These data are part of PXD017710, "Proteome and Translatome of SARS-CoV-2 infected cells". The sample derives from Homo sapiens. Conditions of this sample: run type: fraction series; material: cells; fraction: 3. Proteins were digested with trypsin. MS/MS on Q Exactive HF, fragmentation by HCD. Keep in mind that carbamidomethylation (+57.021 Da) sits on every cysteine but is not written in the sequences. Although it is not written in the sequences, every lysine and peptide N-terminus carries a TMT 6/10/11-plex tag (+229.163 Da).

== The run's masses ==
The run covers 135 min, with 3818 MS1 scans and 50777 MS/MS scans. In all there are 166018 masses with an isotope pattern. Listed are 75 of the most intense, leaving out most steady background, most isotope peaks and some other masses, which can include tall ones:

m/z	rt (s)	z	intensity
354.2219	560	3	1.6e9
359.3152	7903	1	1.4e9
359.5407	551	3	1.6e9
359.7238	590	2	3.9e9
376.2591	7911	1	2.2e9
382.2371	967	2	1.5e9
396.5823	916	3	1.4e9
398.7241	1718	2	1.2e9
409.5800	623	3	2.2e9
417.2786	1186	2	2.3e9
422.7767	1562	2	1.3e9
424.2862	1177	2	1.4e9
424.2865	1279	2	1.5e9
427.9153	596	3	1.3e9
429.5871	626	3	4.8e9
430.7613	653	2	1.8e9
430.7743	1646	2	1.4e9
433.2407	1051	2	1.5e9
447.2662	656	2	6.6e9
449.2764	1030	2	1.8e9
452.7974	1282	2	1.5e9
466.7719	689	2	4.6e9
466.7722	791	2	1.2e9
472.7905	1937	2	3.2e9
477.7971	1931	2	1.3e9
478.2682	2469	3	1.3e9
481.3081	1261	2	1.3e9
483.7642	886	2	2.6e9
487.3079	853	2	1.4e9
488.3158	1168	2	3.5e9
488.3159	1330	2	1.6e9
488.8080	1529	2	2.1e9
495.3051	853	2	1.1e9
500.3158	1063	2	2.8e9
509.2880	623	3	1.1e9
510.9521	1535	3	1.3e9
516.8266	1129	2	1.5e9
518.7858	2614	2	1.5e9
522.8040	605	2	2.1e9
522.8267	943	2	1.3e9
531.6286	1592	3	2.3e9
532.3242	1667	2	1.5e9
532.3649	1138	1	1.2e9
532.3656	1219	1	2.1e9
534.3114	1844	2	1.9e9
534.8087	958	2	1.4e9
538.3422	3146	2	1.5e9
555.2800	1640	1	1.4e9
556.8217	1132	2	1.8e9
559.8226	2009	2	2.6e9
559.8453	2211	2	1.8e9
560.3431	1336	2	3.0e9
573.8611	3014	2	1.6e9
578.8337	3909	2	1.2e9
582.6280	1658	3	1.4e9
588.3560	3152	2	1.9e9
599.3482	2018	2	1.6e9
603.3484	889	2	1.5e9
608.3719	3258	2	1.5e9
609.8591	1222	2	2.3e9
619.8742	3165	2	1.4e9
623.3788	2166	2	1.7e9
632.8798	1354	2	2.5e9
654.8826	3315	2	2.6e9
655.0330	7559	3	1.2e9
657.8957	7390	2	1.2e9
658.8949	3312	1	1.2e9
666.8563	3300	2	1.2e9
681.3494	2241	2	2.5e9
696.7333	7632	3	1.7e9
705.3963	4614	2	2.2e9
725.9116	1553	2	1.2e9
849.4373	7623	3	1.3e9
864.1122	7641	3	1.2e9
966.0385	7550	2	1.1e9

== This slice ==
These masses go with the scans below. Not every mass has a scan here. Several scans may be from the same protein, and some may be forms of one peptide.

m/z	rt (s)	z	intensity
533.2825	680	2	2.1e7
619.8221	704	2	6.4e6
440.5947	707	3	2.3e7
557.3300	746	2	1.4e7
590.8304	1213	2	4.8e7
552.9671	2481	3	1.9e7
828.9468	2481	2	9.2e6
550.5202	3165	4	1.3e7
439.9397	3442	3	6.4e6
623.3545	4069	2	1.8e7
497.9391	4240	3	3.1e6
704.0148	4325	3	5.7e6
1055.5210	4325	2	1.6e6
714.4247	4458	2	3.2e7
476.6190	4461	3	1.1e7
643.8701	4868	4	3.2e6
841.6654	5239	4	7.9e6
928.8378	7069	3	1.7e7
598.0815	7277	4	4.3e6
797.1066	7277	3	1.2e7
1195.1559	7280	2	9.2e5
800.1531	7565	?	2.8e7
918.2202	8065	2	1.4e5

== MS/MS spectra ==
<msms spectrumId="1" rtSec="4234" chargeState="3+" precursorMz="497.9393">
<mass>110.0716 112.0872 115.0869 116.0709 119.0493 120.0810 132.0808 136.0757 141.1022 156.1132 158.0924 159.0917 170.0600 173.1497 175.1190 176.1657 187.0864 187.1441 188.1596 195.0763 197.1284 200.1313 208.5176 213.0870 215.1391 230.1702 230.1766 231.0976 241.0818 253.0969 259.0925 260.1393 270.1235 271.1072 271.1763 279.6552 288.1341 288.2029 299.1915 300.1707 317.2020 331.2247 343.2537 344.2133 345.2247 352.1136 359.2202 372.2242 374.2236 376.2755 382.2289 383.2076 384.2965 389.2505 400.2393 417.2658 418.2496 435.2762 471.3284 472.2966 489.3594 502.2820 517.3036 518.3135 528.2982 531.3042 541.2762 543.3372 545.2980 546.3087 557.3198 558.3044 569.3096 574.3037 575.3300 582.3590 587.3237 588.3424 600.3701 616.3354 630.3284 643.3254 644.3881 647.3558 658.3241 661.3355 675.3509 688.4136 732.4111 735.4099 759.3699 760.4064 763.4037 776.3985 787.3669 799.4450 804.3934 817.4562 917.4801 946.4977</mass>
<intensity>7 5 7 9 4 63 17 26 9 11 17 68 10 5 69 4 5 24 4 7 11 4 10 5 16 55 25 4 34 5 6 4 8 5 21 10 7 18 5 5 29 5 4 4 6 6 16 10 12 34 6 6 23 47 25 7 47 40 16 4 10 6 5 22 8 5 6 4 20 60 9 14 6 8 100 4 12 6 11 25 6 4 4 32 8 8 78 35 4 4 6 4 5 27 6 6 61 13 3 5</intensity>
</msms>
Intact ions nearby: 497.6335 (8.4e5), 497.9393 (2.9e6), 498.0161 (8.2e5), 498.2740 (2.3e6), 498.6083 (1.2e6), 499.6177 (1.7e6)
Peak annotations: R-NH3 immonium at 112.0872; y1-NH3+ at 158.0924; W immonium at 159.0917; y1+ at 175.1190; int. TL-CO at 187.1441; int. TL-H2O at 197.1284; int. TL at 215.1391; tag ion at 230.1702; int. EE-CO at 231.0976; int. EE-H2O at 241.0818; int. EE at 259.0925; int. WT-CO at 260.1393; int. WT-H2O at 270.1235; y2-NH3+ at 271.1763; y4-NH3++ at 279.6552; int. WT at 288.1341; y2+ at 288.2029; int. IW at 300.1707; b1+ at 317.2020; y3-NH3+ at 372.2242; y3+ at 389.2505; b2-H2O+ at 400.2393; b2+ at 418.2496; a3+ at 518.3135; b3-H2O+ at 528.2982; b3+ at 546.3087; y4-H2O+ at 557.3198; y4-NH3+ at 558.3044; y4+ at 575.3300; a4+ at 647.3558; b4-NH3+ at 658.3241; b4+ at 675.3509; y5+ at 688.4136; a5+ at 776.3985; b5-NH3+ at 787.3669; y6-H2O+ at 799.4450; b5+ at 804.3934; y6+ at 817.4562; b6+ at 917.4801; y7+ at 946.4977
Proposed peptide: STQEEIWTLR (99%)

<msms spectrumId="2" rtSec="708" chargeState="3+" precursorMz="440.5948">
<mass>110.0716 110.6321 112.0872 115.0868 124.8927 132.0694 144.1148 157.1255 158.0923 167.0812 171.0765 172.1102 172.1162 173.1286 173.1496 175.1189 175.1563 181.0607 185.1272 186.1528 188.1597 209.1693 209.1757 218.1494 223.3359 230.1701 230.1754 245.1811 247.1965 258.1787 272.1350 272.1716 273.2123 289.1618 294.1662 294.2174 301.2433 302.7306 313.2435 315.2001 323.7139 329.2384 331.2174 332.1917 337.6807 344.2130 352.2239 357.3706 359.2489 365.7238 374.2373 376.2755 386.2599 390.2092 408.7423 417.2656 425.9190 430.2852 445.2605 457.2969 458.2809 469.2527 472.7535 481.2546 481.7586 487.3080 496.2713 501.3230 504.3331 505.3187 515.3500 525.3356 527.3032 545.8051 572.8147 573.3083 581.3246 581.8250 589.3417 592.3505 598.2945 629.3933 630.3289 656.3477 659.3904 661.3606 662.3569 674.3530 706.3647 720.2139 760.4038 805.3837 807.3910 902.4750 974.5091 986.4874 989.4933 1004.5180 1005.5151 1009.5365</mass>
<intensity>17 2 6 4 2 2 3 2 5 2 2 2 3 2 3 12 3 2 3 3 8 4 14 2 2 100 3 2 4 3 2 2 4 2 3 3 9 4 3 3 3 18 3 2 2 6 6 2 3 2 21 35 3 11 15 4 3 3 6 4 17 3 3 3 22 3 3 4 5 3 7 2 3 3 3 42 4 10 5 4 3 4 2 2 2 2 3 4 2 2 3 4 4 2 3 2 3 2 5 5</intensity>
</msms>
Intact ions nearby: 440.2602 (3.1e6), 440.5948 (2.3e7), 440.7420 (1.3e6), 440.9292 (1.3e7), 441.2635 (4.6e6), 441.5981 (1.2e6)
Peak annotations: R-NH3 immonium at 112.0872; tag ion at 230.1701; y2-NH3++ at 258.1787; a1+ at 301.2433; y3-NH3++ at 315.2001; y3++ at 323.7139; b1+ at 329.2384; y1-NH3+ at 359.2489; y4-NH3++ at 365.7238; y4++ at 374.2373; y1+ at 376.2755; a2+ at 430.2852; b2+ at 458.2809; b6++ at 472.7535; y6++ at 496.2713; y2-NH3+ at 515.3500; b3+ at 573.3083; y3-NH3+ at 629.3933; b4-H2O+ at 656.3477; b4+ at 674.3530; y6-NH3+ at 974.5091
Proposed peptide: VEDTNRK (98%)

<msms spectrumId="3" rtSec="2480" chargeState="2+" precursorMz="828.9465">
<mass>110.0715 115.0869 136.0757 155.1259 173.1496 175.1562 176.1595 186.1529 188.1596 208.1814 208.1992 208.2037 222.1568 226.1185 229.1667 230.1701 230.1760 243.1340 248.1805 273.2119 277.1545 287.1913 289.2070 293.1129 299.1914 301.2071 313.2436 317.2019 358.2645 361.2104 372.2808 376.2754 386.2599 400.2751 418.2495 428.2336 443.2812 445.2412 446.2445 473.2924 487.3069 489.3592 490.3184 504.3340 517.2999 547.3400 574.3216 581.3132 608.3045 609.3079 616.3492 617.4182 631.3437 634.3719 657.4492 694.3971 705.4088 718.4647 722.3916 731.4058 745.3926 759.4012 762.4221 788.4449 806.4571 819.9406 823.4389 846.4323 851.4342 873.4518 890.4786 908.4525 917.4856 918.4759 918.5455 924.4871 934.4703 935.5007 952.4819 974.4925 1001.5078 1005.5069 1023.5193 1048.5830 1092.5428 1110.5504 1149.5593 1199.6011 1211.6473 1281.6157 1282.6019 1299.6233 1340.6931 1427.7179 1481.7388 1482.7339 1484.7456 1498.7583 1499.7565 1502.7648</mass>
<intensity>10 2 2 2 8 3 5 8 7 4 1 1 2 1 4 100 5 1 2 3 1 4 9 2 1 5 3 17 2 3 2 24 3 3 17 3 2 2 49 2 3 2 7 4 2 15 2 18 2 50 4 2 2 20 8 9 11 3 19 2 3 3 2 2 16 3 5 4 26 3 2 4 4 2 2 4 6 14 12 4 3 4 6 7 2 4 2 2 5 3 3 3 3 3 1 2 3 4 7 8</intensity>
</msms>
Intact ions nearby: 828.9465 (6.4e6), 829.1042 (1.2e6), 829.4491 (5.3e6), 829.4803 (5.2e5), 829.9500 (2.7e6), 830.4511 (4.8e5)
Peak annotations: Y immonium at 136.0757; tag ion at 230.1701; int. IE at 243.1340; int. YI at 277.1545; a1+ at 289.2070; int. EY at 293.1129; b1+ at 317.2019; y1-H2O+ at 358.2645; y1+ at 376.2754; a2+ at 418.2495; b2-H2O+ at 428.2336; b2+ at 446.2445; y2-NH3+ at 473.2924; y2+ at 490.3184; y3+ at 547.3400; a3+ at 581.3132; b3+ at 609.3079; y4+ at 634.3719; a4+ at 694.3971; y5+ at 705.4088; b4+ at 722.3916; y6-H2O+ at 788.4449; y6+ at 806.4571; prec-H2O++ at 819.9406; a5+ at 823.4389; b5+ at 851.4342; y7-H2O+ at 917.4856; y7-NH3+ at 918.4759; a6+ at 924.4871; b6-H2O+ at 934.4703; y7+ at 935.5007; b6+ at 952.4819; b7-H2O+ at 1005.5069; b7+ at 1023.5193; y8+ at 1048.5830; b8-H2O+ at 1092.5428; b8+ at 1110.5504; b9-H2O+ at 1149.5593; y9+ at 1211.6473; b10+ at 1281.6157; y10+ at 1340.6931
Proposed peptide: SEYIETASGNK (99%)
Probably co-isolated: AVSEEQQPALK, 2+, precursor 829.48. Ions: b2+ at 400.2751; b3+ at 487.3069; y2+ at 489.3592; b4+ at 616.3492; y4+ at 657.4492; b5+ at 745.3926; b6+ at 873.4518; b7+ at 1001.5078

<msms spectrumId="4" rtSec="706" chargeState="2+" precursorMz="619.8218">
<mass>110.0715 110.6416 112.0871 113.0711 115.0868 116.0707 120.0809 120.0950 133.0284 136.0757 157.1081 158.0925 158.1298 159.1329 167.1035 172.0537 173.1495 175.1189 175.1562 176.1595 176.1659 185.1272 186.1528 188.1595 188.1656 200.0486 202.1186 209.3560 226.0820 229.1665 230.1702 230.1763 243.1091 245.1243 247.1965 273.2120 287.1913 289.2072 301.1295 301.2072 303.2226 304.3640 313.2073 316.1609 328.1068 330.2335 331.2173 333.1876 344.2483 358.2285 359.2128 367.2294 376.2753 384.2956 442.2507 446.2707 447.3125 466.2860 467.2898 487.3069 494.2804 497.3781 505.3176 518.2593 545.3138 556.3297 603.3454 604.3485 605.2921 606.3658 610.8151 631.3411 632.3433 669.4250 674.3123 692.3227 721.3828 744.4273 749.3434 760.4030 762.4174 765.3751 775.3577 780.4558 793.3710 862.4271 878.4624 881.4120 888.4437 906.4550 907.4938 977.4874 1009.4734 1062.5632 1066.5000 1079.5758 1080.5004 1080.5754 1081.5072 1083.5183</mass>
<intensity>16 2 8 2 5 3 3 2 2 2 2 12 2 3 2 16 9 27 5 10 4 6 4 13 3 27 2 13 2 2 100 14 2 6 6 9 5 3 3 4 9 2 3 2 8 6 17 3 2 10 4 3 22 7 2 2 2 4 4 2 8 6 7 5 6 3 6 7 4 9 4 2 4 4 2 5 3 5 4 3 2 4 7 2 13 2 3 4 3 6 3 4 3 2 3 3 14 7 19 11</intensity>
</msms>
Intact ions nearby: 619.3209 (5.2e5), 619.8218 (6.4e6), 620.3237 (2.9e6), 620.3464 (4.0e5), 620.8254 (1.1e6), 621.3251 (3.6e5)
Peak annotations: R-NH3 immonium at 112.0871; y1-H2O+ at 157.1081; y1-NH3+ at 158.0925; y1+ at 175.1189; tag ion at 230.1702; y2-NH3+ at 245.1243; y3-NH3+ at 316.1609; a1+ at 330.2335; y3+ at 333.1876; b1+ at 358.2285; y4+ at 446.2707; b2+ at 518.2593; b3+ at 605.2921; prec-H2O++ at 610.8151; b4-H2O+ at 674.3123; b4+ at 692.3227; y7+ at 721.3828; a5+ at 765.3751; b5-H2O+ at 775.3577; b5+ at 793.3710; a6+ at 878.4624; y8+ at 881.4120; b6-H2O+ at 888.4437; b6+ at 906.4550; b7+ at 977.4874
Proposed peptide: QCSSTLASR (99%)

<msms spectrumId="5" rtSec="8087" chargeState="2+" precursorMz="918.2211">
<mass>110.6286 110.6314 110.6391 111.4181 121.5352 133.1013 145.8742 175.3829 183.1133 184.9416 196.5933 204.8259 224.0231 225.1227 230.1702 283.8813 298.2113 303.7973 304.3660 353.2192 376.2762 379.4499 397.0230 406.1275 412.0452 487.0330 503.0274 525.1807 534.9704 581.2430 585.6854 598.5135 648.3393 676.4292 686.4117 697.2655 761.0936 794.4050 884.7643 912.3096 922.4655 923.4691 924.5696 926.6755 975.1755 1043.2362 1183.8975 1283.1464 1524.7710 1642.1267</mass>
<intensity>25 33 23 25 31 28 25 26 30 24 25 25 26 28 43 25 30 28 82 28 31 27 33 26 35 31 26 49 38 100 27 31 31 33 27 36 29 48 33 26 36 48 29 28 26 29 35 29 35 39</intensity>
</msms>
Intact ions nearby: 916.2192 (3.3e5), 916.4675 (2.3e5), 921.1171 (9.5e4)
Peak annotations: no assignments
Proposed peptide: no reliable match

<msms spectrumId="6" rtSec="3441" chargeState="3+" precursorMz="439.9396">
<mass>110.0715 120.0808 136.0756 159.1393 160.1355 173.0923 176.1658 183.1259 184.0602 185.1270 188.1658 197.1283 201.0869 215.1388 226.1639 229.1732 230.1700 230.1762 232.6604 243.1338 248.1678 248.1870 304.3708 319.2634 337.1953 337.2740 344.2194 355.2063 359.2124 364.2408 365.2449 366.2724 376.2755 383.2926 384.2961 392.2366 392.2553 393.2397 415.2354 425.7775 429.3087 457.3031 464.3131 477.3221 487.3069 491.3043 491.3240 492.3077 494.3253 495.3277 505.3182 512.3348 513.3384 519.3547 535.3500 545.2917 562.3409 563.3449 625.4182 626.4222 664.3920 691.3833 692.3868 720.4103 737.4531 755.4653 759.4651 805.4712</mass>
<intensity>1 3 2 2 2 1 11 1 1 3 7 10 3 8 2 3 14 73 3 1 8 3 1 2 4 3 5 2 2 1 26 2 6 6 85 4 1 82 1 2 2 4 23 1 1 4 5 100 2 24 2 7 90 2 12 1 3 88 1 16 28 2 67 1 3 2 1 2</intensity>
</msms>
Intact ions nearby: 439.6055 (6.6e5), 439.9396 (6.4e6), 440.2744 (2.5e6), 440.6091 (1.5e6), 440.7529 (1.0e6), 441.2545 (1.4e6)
Peak annotations: no assignments
Proposed peptide: unknown

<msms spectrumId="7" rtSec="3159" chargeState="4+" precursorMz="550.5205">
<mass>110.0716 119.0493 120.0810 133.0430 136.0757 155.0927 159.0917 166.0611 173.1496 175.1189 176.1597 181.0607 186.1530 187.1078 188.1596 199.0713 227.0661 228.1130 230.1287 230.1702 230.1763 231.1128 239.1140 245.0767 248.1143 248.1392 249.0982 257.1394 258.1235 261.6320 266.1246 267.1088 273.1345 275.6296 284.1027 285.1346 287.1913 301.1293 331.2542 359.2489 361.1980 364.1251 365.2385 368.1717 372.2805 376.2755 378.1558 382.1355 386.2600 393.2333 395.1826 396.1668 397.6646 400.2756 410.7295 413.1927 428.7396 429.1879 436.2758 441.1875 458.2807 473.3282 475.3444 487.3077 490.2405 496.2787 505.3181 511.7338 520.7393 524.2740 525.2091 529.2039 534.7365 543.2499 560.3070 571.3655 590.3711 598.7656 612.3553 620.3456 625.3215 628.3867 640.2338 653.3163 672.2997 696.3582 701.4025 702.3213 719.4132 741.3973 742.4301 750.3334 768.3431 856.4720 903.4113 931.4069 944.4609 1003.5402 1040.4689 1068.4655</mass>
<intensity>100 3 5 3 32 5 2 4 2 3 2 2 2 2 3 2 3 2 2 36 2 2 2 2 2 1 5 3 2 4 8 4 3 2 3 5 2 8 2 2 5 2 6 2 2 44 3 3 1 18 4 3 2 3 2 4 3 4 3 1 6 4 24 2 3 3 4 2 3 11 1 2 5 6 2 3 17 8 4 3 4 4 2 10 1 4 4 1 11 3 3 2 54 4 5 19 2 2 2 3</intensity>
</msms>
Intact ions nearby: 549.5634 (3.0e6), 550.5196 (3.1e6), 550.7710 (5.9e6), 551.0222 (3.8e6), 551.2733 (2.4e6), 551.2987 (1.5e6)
Peak annotations: H immonium at 110.0716; F immonium at 120.0810; Y immonium at 136.0757; int. ED-H2O at 227.0661; tag ion at 230.1702; int. HE-CO at 239.1140; int. ED at 245.0767; int. HE-H2O at 249.0982; int. FH-CO at 257.1394; int. HQ at 266.1246; int. HE at 267.1088; int. YH-CO at 273.1345; int. FH at 285.1346; int. YH at 301.1293; y1-NH3+ at 359.2489; int. HED-H2O at 364.1251; a1+ at 365.2385; y1+ at 376.2755; int. HED at 382.1355; b1+ at 393.2333; int. HQF at 413.1927; y5++ at 428.7396; int. YHQ at 429.1879; y2+ at 475.3444; a2+ at 496.2787; b2+ at 524.2740; int. FHED at 529.2039; b6++ at 534.7365; y3+ at 590.3711; b7++ at 598.7656; a3+ at 625.3215; b3+ at 653.3163; b8++ at 672.2997; y4-H2O+ at 701.4025; y4+ at 719.4132; b4-H2O+ at 750.3334; b4+ at 768.3431; y5+ at 856.4720; a5+ at 903.4113; b5+ at 931.4069; y6+ at 1003.5402; a6+ at 1040.4689; b6+ at 1068.4655
Proposed peptide: YMEDYHQFHEDVK (99%)
Probably co-isolated: IDLGNCQDEK, 3+, precursor 550.62. Ions: b2+ at 458.2807; y2+ at 505.3181; b3+ at 571.3655; y3+ at 620.3456; b4+ at 628.3867; b5+ at 742.4301

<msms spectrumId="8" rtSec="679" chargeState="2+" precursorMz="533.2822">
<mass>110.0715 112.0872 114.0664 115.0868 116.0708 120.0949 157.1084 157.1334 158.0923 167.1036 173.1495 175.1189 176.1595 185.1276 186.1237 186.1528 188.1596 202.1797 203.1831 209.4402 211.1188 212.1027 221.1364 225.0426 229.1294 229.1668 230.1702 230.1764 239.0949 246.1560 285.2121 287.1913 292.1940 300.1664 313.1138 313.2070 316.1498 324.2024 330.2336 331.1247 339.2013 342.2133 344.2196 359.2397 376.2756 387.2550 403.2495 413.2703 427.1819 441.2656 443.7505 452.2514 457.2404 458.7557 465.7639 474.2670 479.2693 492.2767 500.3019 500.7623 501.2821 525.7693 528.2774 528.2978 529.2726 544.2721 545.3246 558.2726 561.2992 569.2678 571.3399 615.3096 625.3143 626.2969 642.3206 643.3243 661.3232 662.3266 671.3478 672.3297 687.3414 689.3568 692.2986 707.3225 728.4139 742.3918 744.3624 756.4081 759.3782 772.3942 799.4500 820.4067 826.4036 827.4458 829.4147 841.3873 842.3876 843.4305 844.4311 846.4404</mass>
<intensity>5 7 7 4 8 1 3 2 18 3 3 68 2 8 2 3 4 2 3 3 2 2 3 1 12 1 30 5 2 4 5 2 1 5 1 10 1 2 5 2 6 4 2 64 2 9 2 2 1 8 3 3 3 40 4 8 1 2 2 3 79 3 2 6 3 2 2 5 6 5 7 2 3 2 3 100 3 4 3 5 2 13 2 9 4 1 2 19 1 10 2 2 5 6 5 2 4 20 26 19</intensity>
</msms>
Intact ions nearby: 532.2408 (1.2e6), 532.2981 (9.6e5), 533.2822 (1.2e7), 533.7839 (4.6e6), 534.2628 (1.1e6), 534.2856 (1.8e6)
Peak annotations: R-NH3 immonium at 112.0872; y1-H2O+ at 157.1084; y1-NH3+ at 158.0923; y1+ at 175.1189; y2-NH3+ at 229.1294; tag ion at 230.1702; y2+ at 246.1560; int. QSD-H2O at 313.1138; int. SDL at 316.1498; int. QSD at 331.1247; y3-NH3+ at 342.2133; y3+ at 359.2397; b2-CH4SO+ at 441.2656; y4-NH3+ at 457.2404; y4+ at 474.2670; prec-CH4SO++ at 501.2821; b3-CH4SO+ at 528.2978; y5-NH3+ at 544.2721; y5+ at 561.2992; b4-CH4SO+ at 643.3243; y6-H2O+ at 671.3478; y6-NH3+ at 672.3297; y6+ at 689.3568; b4+ at 707.3225; b5-CH4SO+ at 756.4081; b5+ at 820.4067; b6-CH4SO+ at 827.4458
Proposed peptide: M[Oxidation]QSDLAR (99%)

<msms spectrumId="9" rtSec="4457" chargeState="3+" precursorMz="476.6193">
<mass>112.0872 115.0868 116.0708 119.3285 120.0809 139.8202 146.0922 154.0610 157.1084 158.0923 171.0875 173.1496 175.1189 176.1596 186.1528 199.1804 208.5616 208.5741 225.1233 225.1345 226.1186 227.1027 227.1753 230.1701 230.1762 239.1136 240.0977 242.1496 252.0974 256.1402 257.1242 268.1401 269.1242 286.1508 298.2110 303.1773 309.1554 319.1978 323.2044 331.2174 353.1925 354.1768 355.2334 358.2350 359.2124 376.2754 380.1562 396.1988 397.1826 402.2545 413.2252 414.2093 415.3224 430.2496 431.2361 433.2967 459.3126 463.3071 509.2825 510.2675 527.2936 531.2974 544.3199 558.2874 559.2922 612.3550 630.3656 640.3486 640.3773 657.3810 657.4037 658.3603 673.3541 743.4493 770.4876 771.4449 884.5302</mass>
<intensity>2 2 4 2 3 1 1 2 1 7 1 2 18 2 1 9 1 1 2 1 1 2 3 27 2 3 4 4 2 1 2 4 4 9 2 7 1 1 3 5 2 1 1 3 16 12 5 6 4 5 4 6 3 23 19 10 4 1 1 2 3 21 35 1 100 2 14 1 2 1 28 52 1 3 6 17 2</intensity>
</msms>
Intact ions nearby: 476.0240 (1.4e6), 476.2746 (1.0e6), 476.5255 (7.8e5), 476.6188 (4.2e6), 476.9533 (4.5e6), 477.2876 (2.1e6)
Peak annotations: R-NH3 immonium at 112.0872; y1-H2O+ at 157.1084; y1-NH3+ at 158.0923; y1+ at 175.1189; int. LL-CO at 199.1804; int. LL at 227.1753; tag ion at 230.1701; int. LQ at 242.1496; int. QQ at 257.1242; y2-NH3+ at 286.1508; y2+ at 303.1773; a1+ at 331.2174; int. LLQ at 355.2334; b1+ at 359.2124; a2+ at 402.2545; y3-H2O+ at 413.2252; y3-NH3+ at 414.2093; b2+ at 430.2496; y3+ at 431.2361; y4-NH3+ at 527.2936; a3+ at 531.2974; y4+ at 544.3199; b3+ at 559.2922; a4+ at 630.3656; b4-H2O+ at 640.3486; y5-NH3+ at 640.3773; y5+ at 657.4037; b4+ at 658.3603; a5+ at 743.4493; y6+ at 770.4876; b5+ at 771.4449; b6+ at 884.5302
Proposed peptide: EAEVLLLQQR (99%)

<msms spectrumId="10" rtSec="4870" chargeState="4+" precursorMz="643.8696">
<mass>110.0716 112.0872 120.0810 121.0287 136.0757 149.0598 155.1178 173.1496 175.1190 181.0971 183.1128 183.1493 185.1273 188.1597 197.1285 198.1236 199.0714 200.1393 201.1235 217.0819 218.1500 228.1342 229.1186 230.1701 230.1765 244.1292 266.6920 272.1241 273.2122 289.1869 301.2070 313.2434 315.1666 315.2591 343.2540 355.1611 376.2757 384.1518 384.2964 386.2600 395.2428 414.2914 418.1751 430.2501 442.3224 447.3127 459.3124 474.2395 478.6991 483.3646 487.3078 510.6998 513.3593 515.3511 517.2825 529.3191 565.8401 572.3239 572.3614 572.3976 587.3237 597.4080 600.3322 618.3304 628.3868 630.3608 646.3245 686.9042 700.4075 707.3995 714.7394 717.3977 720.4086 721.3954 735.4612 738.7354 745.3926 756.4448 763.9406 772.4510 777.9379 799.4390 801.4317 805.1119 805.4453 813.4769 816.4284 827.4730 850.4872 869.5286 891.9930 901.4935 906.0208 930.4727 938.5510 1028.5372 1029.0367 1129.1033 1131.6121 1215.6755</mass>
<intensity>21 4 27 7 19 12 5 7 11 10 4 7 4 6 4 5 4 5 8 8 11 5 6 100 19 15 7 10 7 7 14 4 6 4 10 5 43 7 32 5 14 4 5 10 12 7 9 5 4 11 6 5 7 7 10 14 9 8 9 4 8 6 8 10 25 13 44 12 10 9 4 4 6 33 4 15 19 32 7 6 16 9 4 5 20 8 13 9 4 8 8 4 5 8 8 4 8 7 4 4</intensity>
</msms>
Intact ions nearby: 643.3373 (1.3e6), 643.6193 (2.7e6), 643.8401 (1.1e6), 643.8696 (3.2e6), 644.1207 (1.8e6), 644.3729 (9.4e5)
Peak annotations: R-NH3 immonium at 112.0872; tag ion at 230.1701; y2++ at 266.6920; a1+ at 273.2122; b1+ at 301.2070; y1+ at 376.2757; y4++ at 395.2428; b2+ at 430.2501; y2-NH3+ at 515.3511; b3+ at 517.2825; y7++ at 565.8401; b9++ at 600.3322; a4+ at 618.3304; y8++ at 630.3608; b4+ at 646.3245; y9++ at 686.9042; y16+++ at 714.7394; a5+ at 717.3977; b11++ at 721.3954; b5+ at 745.3926; y10-NH3++ at 756.4448; y4-NH3+ at 772.4510; b12++ at 777.9379; b6+ at 816.4284; b13++ at 827.4730; b14++ at 891.9930; y5-NH3+ at 901.4935; b7+ at 930.4727
Proposed peptide: AESEVANLRLELVEQERK picked at isotope +1 (99%)

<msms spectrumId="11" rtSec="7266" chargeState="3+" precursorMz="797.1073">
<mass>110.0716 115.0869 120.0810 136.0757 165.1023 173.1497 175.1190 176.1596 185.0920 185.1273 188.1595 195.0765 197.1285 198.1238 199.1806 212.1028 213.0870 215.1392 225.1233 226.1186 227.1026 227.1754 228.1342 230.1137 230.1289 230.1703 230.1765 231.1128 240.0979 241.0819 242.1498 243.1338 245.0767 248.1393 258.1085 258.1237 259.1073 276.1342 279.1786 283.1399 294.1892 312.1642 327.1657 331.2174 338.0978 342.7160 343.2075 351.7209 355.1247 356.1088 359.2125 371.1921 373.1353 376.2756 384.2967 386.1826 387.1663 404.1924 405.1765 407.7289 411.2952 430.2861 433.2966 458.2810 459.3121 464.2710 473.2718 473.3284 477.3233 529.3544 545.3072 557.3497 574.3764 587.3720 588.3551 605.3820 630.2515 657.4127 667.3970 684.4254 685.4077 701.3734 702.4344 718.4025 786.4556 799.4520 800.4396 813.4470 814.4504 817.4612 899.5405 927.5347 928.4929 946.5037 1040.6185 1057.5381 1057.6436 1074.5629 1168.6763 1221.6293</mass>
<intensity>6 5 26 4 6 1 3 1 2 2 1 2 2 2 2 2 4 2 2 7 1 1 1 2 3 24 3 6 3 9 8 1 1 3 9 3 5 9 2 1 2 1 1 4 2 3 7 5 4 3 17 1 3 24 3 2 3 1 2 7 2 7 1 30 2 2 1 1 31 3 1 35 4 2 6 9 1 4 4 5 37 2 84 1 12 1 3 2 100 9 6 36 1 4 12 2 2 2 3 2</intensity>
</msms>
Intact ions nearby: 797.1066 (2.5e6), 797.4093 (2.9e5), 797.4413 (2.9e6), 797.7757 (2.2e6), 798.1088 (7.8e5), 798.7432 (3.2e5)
Peak annotations: F immonium at 120.0810; int. DP-CO at 185.0920; int. PQ-CO at 198.1238; int. IL-CO at 199.1806; int. QT-H2O at 212.1028; int. DP at 213.0870; int. EI-CO at 215.1392; int. EI-H2O at 225.1233; int. PQ at 226.1186; int. IL at 227.1754; int. VQ at 228.1342; int. QT at 230.1137; tag ion at 230.1703; int. QE-H2O at 240.0979; int. LQ at 242.1498; int. EI at 243.1338; int. ED at 245.0767; int. QF-CO at 248.1393; int. QE at 258.1085; int. QF at 276.1342; y3-H2O++ at 294.1892; int. PQT at 327.1657; a1+ at 331.2174; y4-H2O++ at 342.7160; y4-NH3++ at 343.2075; y4++ at 351.7209; int. QED-H2O at 355.1247; b1+ at 359.2125; int. QEI at 371.1921; int. QED at 373.1353; y1+ at 376.2756; int. FQE-H2O at 387.1663; int. QFQ at 404.1924; int. FQE at 405.1765; a2+ at 430.2861; b2+ at 458.2810; y2-H2O+ at 459.3121; y2+ at 477.3233; a3+ at 529.3544; b3+ at 557.3497; y3-H2O+ at 587.3720; y3-NH3+ at 588.3551; y3+ at 605.3820; a4+ at 657.4127; b4-H2O+ at 667.3970; y4-H2O+ at 684.4254; b4+ at 685.4077; y4+ at 702.4344; a5+ at 786.4556; y5-H2O+ at 799.4520; y5-NH3+ at 800.4396; b5+ at 814.4504; y5+ at 817.4612; a6+ at 899.5405; b6+ at 927.5347; y6-H2O+ at 928.4929; y6+ at 946.5037; b7+ at 1040.6185; y7-NH3+ at 1057.5381; y7+ at 1074.5629; b8+ at 1168.6763; y8+ at 1221.6293
Proposed peptide: EVVQEILQFQEDPQTK (99%)

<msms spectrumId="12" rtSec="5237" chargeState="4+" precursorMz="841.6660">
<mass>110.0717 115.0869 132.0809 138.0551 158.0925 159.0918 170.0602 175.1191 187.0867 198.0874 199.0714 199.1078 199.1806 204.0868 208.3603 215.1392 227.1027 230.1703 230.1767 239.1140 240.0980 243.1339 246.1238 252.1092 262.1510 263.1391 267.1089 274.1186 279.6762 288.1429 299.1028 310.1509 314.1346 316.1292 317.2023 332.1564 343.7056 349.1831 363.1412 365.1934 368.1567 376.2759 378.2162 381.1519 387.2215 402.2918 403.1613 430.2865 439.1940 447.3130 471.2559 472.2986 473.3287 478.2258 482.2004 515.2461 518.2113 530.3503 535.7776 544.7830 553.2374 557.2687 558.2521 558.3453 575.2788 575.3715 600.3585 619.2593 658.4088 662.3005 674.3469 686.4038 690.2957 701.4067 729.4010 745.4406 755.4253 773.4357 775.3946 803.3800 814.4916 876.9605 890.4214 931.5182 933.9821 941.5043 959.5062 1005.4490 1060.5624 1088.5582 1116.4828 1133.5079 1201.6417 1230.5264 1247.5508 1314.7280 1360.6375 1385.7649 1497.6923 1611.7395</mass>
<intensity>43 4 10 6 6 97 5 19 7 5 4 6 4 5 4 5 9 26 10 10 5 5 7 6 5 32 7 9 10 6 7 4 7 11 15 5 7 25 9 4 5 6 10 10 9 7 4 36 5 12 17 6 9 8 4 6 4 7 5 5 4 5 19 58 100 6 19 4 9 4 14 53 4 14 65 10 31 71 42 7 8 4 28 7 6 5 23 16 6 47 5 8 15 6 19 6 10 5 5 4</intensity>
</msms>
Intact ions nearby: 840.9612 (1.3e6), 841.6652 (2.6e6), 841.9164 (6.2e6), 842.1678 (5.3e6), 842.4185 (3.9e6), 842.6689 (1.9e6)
Peak annotations: H immonium at 110.0717; y1-NH3+ at 158.0925; W immonium at 159.0918; y1+ at 175.1191; int. PE-CO at 199.1078; int. EL-CO at 215.1392; int. PE at 227.1027; tag ion at 230.1703; int. TH at 239.1140; int. EL at 243.1339; int. SW-CO at 246.1238; int. NH at 252.1092; y2+ at 262.1510; int. HE at 267.1089; int. SW at 274.1186; y5++ at 288.1429; int. ATH at 310.1509; int. PES at 314.1346; int. WE at 316.1292; b1+ at 317.2023; y3-NH3+ at 332.1564; y3+ at 349.1831; int. HEN-H2O at 363.1412; int. NHL at 365.1934; int. THE at 368.1567; int. HEN at 381.1519; a2+ at 402.2918; int. SWE at 403.1613; b2+ at 430.2865; int. ATHE at 439.1940; y4+ at 478.2258; int. THEN at 482.2004; int. HENH at 518.2113; a3+ at 530.3503; y5-H2O+ at 557.2687; y5-NH3+ at 558.2521; b3+ at 558.3453; y5+ at 575.2788; a4+ at 658.4088; y6+ at 674.3469; b4+ at 686.4038; a5+ at 745.4406; b5-H2O+ at 755.4253; b5+ at 773.4357; y7+ at 775.3946; b13++ at 876.9605; y8+ at 890.4214; a6+ at 931.5182; b14++ at 933.9821; b6-H2O+ at 941.5043; b6+ at 959.5062; y9+ at 1005.4490; a7+ at 1060.5624; b7+ at 1088.5582; y10-NH3+ at 1116.4828; y10+ at 1133.5079; b8+ at 1201.6417; y11-NH3+ at 1230.5264; y11+ at 1247.5508; b9+ at 1314.7280; y12+ at 1360.6375; b10+ at 1385.7649; y13+ at 1497.6923; y14+ at 1611.7395
Proposed peptide: SLQQSWELLATHENHLNQDDTVPESSR (99%)

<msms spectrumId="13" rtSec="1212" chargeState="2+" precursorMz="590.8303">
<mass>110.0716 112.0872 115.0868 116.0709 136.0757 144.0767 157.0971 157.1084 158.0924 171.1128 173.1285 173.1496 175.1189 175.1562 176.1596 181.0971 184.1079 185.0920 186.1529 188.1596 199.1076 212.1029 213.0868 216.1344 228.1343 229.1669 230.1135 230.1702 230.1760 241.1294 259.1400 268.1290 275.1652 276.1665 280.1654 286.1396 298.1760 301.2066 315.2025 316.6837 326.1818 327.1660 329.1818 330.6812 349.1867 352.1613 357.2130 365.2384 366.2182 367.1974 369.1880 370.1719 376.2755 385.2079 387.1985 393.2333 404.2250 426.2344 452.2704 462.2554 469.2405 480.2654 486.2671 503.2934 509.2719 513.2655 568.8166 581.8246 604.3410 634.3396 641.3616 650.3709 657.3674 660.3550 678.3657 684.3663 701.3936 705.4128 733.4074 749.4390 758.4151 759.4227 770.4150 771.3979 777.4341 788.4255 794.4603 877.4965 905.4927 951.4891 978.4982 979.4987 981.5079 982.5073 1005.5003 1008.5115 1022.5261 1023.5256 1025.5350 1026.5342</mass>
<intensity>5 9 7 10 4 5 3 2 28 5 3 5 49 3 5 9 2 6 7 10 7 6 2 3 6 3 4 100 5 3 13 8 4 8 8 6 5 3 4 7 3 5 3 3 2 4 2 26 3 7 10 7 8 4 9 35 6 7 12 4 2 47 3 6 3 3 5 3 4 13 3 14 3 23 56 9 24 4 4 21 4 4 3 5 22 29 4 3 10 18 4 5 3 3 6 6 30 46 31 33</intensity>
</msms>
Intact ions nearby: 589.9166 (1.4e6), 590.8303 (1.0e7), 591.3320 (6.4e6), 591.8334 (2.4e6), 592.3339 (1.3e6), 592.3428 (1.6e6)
Peak annotations: R-NH3 immonium at 112.0872; Y immonium at 136.0757; int. SP-CO at 157.0971; y1-H2O+ at 157.1084; y1-NH3+ at 158.0924; int. PT-CO at 171.1128; y1+ at 175.1189; int. PT-H2O at 181.0971; int. SP at 185.0920; int. PT at 199.1076; int. QT-H2O at 212.1029; int. VQ at 228.1343; int. QT at 230.1135; tag ion at 230.1702; y2-NH3+ at 259.1400; int. SPT-H2O at 268.1290; y2+ at 276.1665; int. PTV-H2O at 280.1654; int. SPT at 286.1396; int. PTV at 298.1760; int. TVQ at 329.1818; a1+ at 365.2384; int. SPTV at 385.2079; y3-NH3+ at 387.1985; b1+ at 393.2333; y3+ at 404.2250; int. PTVQ at 426.2344; a2+ at 452.2704; b2-H2O+ at 462.2554; b2+ at 480.2654; y4-NH3+ at 486.2671; y4+ at 503.2934; prec-H2O++ at 581.8246; y5+ at 604.3410; a4+ at 650.3709; b4-H2O+ at 660.3550; b4+ at 678.3657; y6-NH3+ at 684.3663; y6+ at 701.3936; a5+ at 749.4390; b5-H2O+ at 759.4227; y7-H2O+ at 770.4150; y7-NH3+ at 771.3979; b5+ at 777.4341; y7+ at 788.4255; a6+ at 877.4965; b6+ at 905.4927
Proposed peptide: YSPTVQTR (99%)

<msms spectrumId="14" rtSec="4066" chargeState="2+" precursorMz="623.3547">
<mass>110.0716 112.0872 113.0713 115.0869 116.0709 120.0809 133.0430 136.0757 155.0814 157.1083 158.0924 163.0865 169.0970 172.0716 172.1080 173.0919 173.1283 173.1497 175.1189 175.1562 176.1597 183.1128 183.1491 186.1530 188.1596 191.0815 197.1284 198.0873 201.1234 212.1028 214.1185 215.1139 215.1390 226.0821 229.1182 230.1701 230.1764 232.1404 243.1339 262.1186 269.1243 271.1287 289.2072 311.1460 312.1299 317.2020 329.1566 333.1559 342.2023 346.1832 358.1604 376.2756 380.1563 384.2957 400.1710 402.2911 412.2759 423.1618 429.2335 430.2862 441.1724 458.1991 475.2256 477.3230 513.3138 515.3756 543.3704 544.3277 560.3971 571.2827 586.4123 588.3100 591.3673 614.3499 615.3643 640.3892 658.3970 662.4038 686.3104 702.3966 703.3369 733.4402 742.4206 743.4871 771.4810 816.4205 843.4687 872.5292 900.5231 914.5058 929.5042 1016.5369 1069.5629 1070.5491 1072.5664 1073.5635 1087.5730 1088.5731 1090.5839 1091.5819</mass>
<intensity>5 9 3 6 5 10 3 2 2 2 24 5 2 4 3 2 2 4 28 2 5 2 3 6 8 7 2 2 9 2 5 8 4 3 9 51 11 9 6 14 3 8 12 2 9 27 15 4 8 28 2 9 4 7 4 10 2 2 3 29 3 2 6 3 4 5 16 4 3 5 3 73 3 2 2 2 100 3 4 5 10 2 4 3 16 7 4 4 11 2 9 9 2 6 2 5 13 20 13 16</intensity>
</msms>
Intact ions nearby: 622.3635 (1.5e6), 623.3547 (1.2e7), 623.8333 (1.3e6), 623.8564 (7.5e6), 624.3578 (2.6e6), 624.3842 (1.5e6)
Peak annotations: R-NH3 immonium at 112.0872; y1-H2O+ at 157.1083; y1-NH3+ at 158.0924; int. NG at 172.0716; y1+ at 175.1189; int. LD-CO at 201.1234; y2-NH3+ at 215.1139; int. LE-CO at 215.1390; int. LD at 229.1182; tag ion at 230.1701; y2+ at 232.1404; int. LE at 243.1339; a1+ at 289.2072; b1+ at 317.2020; y3-NH3+ at 329.1566; int. LLD at 342.2023; y3+ at 346.1832; int. DLE at 358.1604; a2+ at 402.2911; b2-H2O+ at 412.2759; b2+ at 430.2862; y4-NH3+ at 458.1991; y4+ at 475.2256; a3+ at 515.3756; b3+ at 543.3704; y5-NH3+ at 571.2827; y5+ at 588.3100; prec-H2O++ at 614.3499; b4-H2O+ at 640.3892; b4+ at 658.3970; y6-NH3+ at 686.3104; y6+ at 703.3369; a5+ at 743.4871; b5+ at 771.4810; y7+ at 816.4205; a6+ at 872.5292; b6+ at 900.5231; y8+ at 929.5042
Proposed peptide: SLLDLENGR (99%)

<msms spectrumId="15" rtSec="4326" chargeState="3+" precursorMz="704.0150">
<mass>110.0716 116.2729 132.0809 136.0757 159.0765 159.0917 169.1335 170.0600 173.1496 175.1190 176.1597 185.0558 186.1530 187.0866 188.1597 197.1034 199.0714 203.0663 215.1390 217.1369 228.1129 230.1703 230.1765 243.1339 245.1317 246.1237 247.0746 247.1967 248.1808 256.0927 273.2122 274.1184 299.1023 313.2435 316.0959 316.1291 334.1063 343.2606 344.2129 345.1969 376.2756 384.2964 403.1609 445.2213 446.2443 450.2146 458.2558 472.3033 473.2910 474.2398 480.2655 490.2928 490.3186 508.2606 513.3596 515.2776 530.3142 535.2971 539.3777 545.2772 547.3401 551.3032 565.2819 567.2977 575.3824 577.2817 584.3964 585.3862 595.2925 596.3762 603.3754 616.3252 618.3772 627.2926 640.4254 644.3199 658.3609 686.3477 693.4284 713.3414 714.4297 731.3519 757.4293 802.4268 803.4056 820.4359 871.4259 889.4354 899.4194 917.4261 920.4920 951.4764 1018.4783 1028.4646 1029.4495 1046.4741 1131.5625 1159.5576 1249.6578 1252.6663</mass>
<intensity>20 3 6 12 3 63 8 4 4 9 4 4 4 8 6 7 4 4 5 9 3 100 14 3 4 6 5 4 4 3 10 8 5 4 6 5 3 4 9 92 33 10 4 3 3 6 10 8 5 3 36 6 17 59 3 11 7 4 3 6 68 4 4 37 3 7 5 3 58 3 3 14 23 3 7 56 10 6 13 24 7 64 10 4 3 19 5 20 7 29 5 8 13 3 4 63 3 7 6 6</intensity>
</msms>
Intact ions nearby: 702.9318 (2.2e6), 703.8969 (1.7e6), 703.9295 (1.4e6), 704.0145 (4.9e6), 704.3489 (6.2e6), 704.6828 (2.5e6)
Peak annotations: W immonium at 159.0917; tag ion at 230.1703; int. MDS-H2O at 316.0959; int. MDS at 334.1063; b1+ at 344.2129; y1+ at 376.2756; int. ESW at 403.1609; b2+ at 458.2558; y2-NH3+ at 473.2910; y2+ at 490.3186; b3+ at 515.2776; y3-NH3+ at 530.3142; y3+ at 547.3401; a4+ at 616.3252; y4+ at 618.3772; b4-NH3+ at 627.2926; b4+ at 644.3199; b5-H2O+ at 713.3414; b5+ at 731.3519; y6-H2O+ at 802.4268; y6-NH3+ at 803.4056; y6+ at 820.4359; a6+ at 889.4354; b6-H2O+ at 899.4194; b6+ at 917.4261; y7+ at 951.4764; a7+ at 1018.4783; b7-H2O+ at 1028.4646; b7-NH3+ at 1029.4495; b7+ at 1046.4741; a8+ at 1131.5625; b8+ at 1159.5576
Proposed peptide: NNGESWELMDSAGNK (99%)

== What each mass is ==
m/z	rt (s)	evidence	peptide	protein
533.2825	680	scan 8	M[Oxidation]QSDLAR	PPL
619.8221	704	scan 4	QCSSTLASR	PPL
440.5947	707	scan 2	VEDTNRK	PPL
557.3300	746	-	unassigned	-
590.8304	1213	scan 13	YSPTVQTR	PPL
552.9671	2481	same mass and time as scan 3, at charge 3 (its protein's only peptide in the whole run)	SEYIETASGNK	DCTN5 (rests on one peptide)
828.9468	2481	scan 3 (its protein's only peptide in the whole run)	SEYIETASGNK	DCTN5 (rests on one peptide)
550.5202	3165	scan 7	YMEDYHQFHEDVK	PPL
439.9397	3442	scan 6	unassigned	-
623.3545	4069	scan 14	SLLDLENGR	PPL
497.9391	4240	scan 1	STQEEIWTLR	PPL
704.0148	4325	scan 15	NNGESWELMDSAGNK	PPL
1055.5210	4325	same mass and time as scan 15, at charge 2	NNGESWELMDSAGNK	PPL
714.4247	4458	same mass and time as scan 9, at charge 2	EAEVLLLQQR	PPL
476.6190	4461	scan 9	EAEVLLLQQR	PPL
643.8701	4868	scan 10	AESEVANLRLELVEQERK picked at isotope +1	PPL
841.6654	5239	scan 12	SLQQSWELLATHENHLNQDDTVPESSR	PPL
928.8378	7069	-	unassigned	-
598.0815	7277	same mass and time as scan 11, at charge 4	EVVQEILQFQEDPQTK	PPL
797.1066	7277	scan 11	EVVQEILQFQEDPQTK	PPL
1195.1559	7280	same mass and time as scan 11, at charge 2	EVVQEILQFQEDPQTK	PPL
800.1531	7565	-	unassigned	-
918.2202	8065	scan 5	unassigned	-

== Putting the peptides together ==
- Scans 1, 2, 4, 7, 8, 9, 10, 11, 12, 13, 14 and 15: 12 peptides of Periplakin (PPL, O60437). These scans cover residues 13-20, 52-58, 318-330, 428-442, 590-596, 620-646, 681-689, 810-818, 915-924, 1028-1037, 1184-1201 and 1290-1305 of its 1756 residues.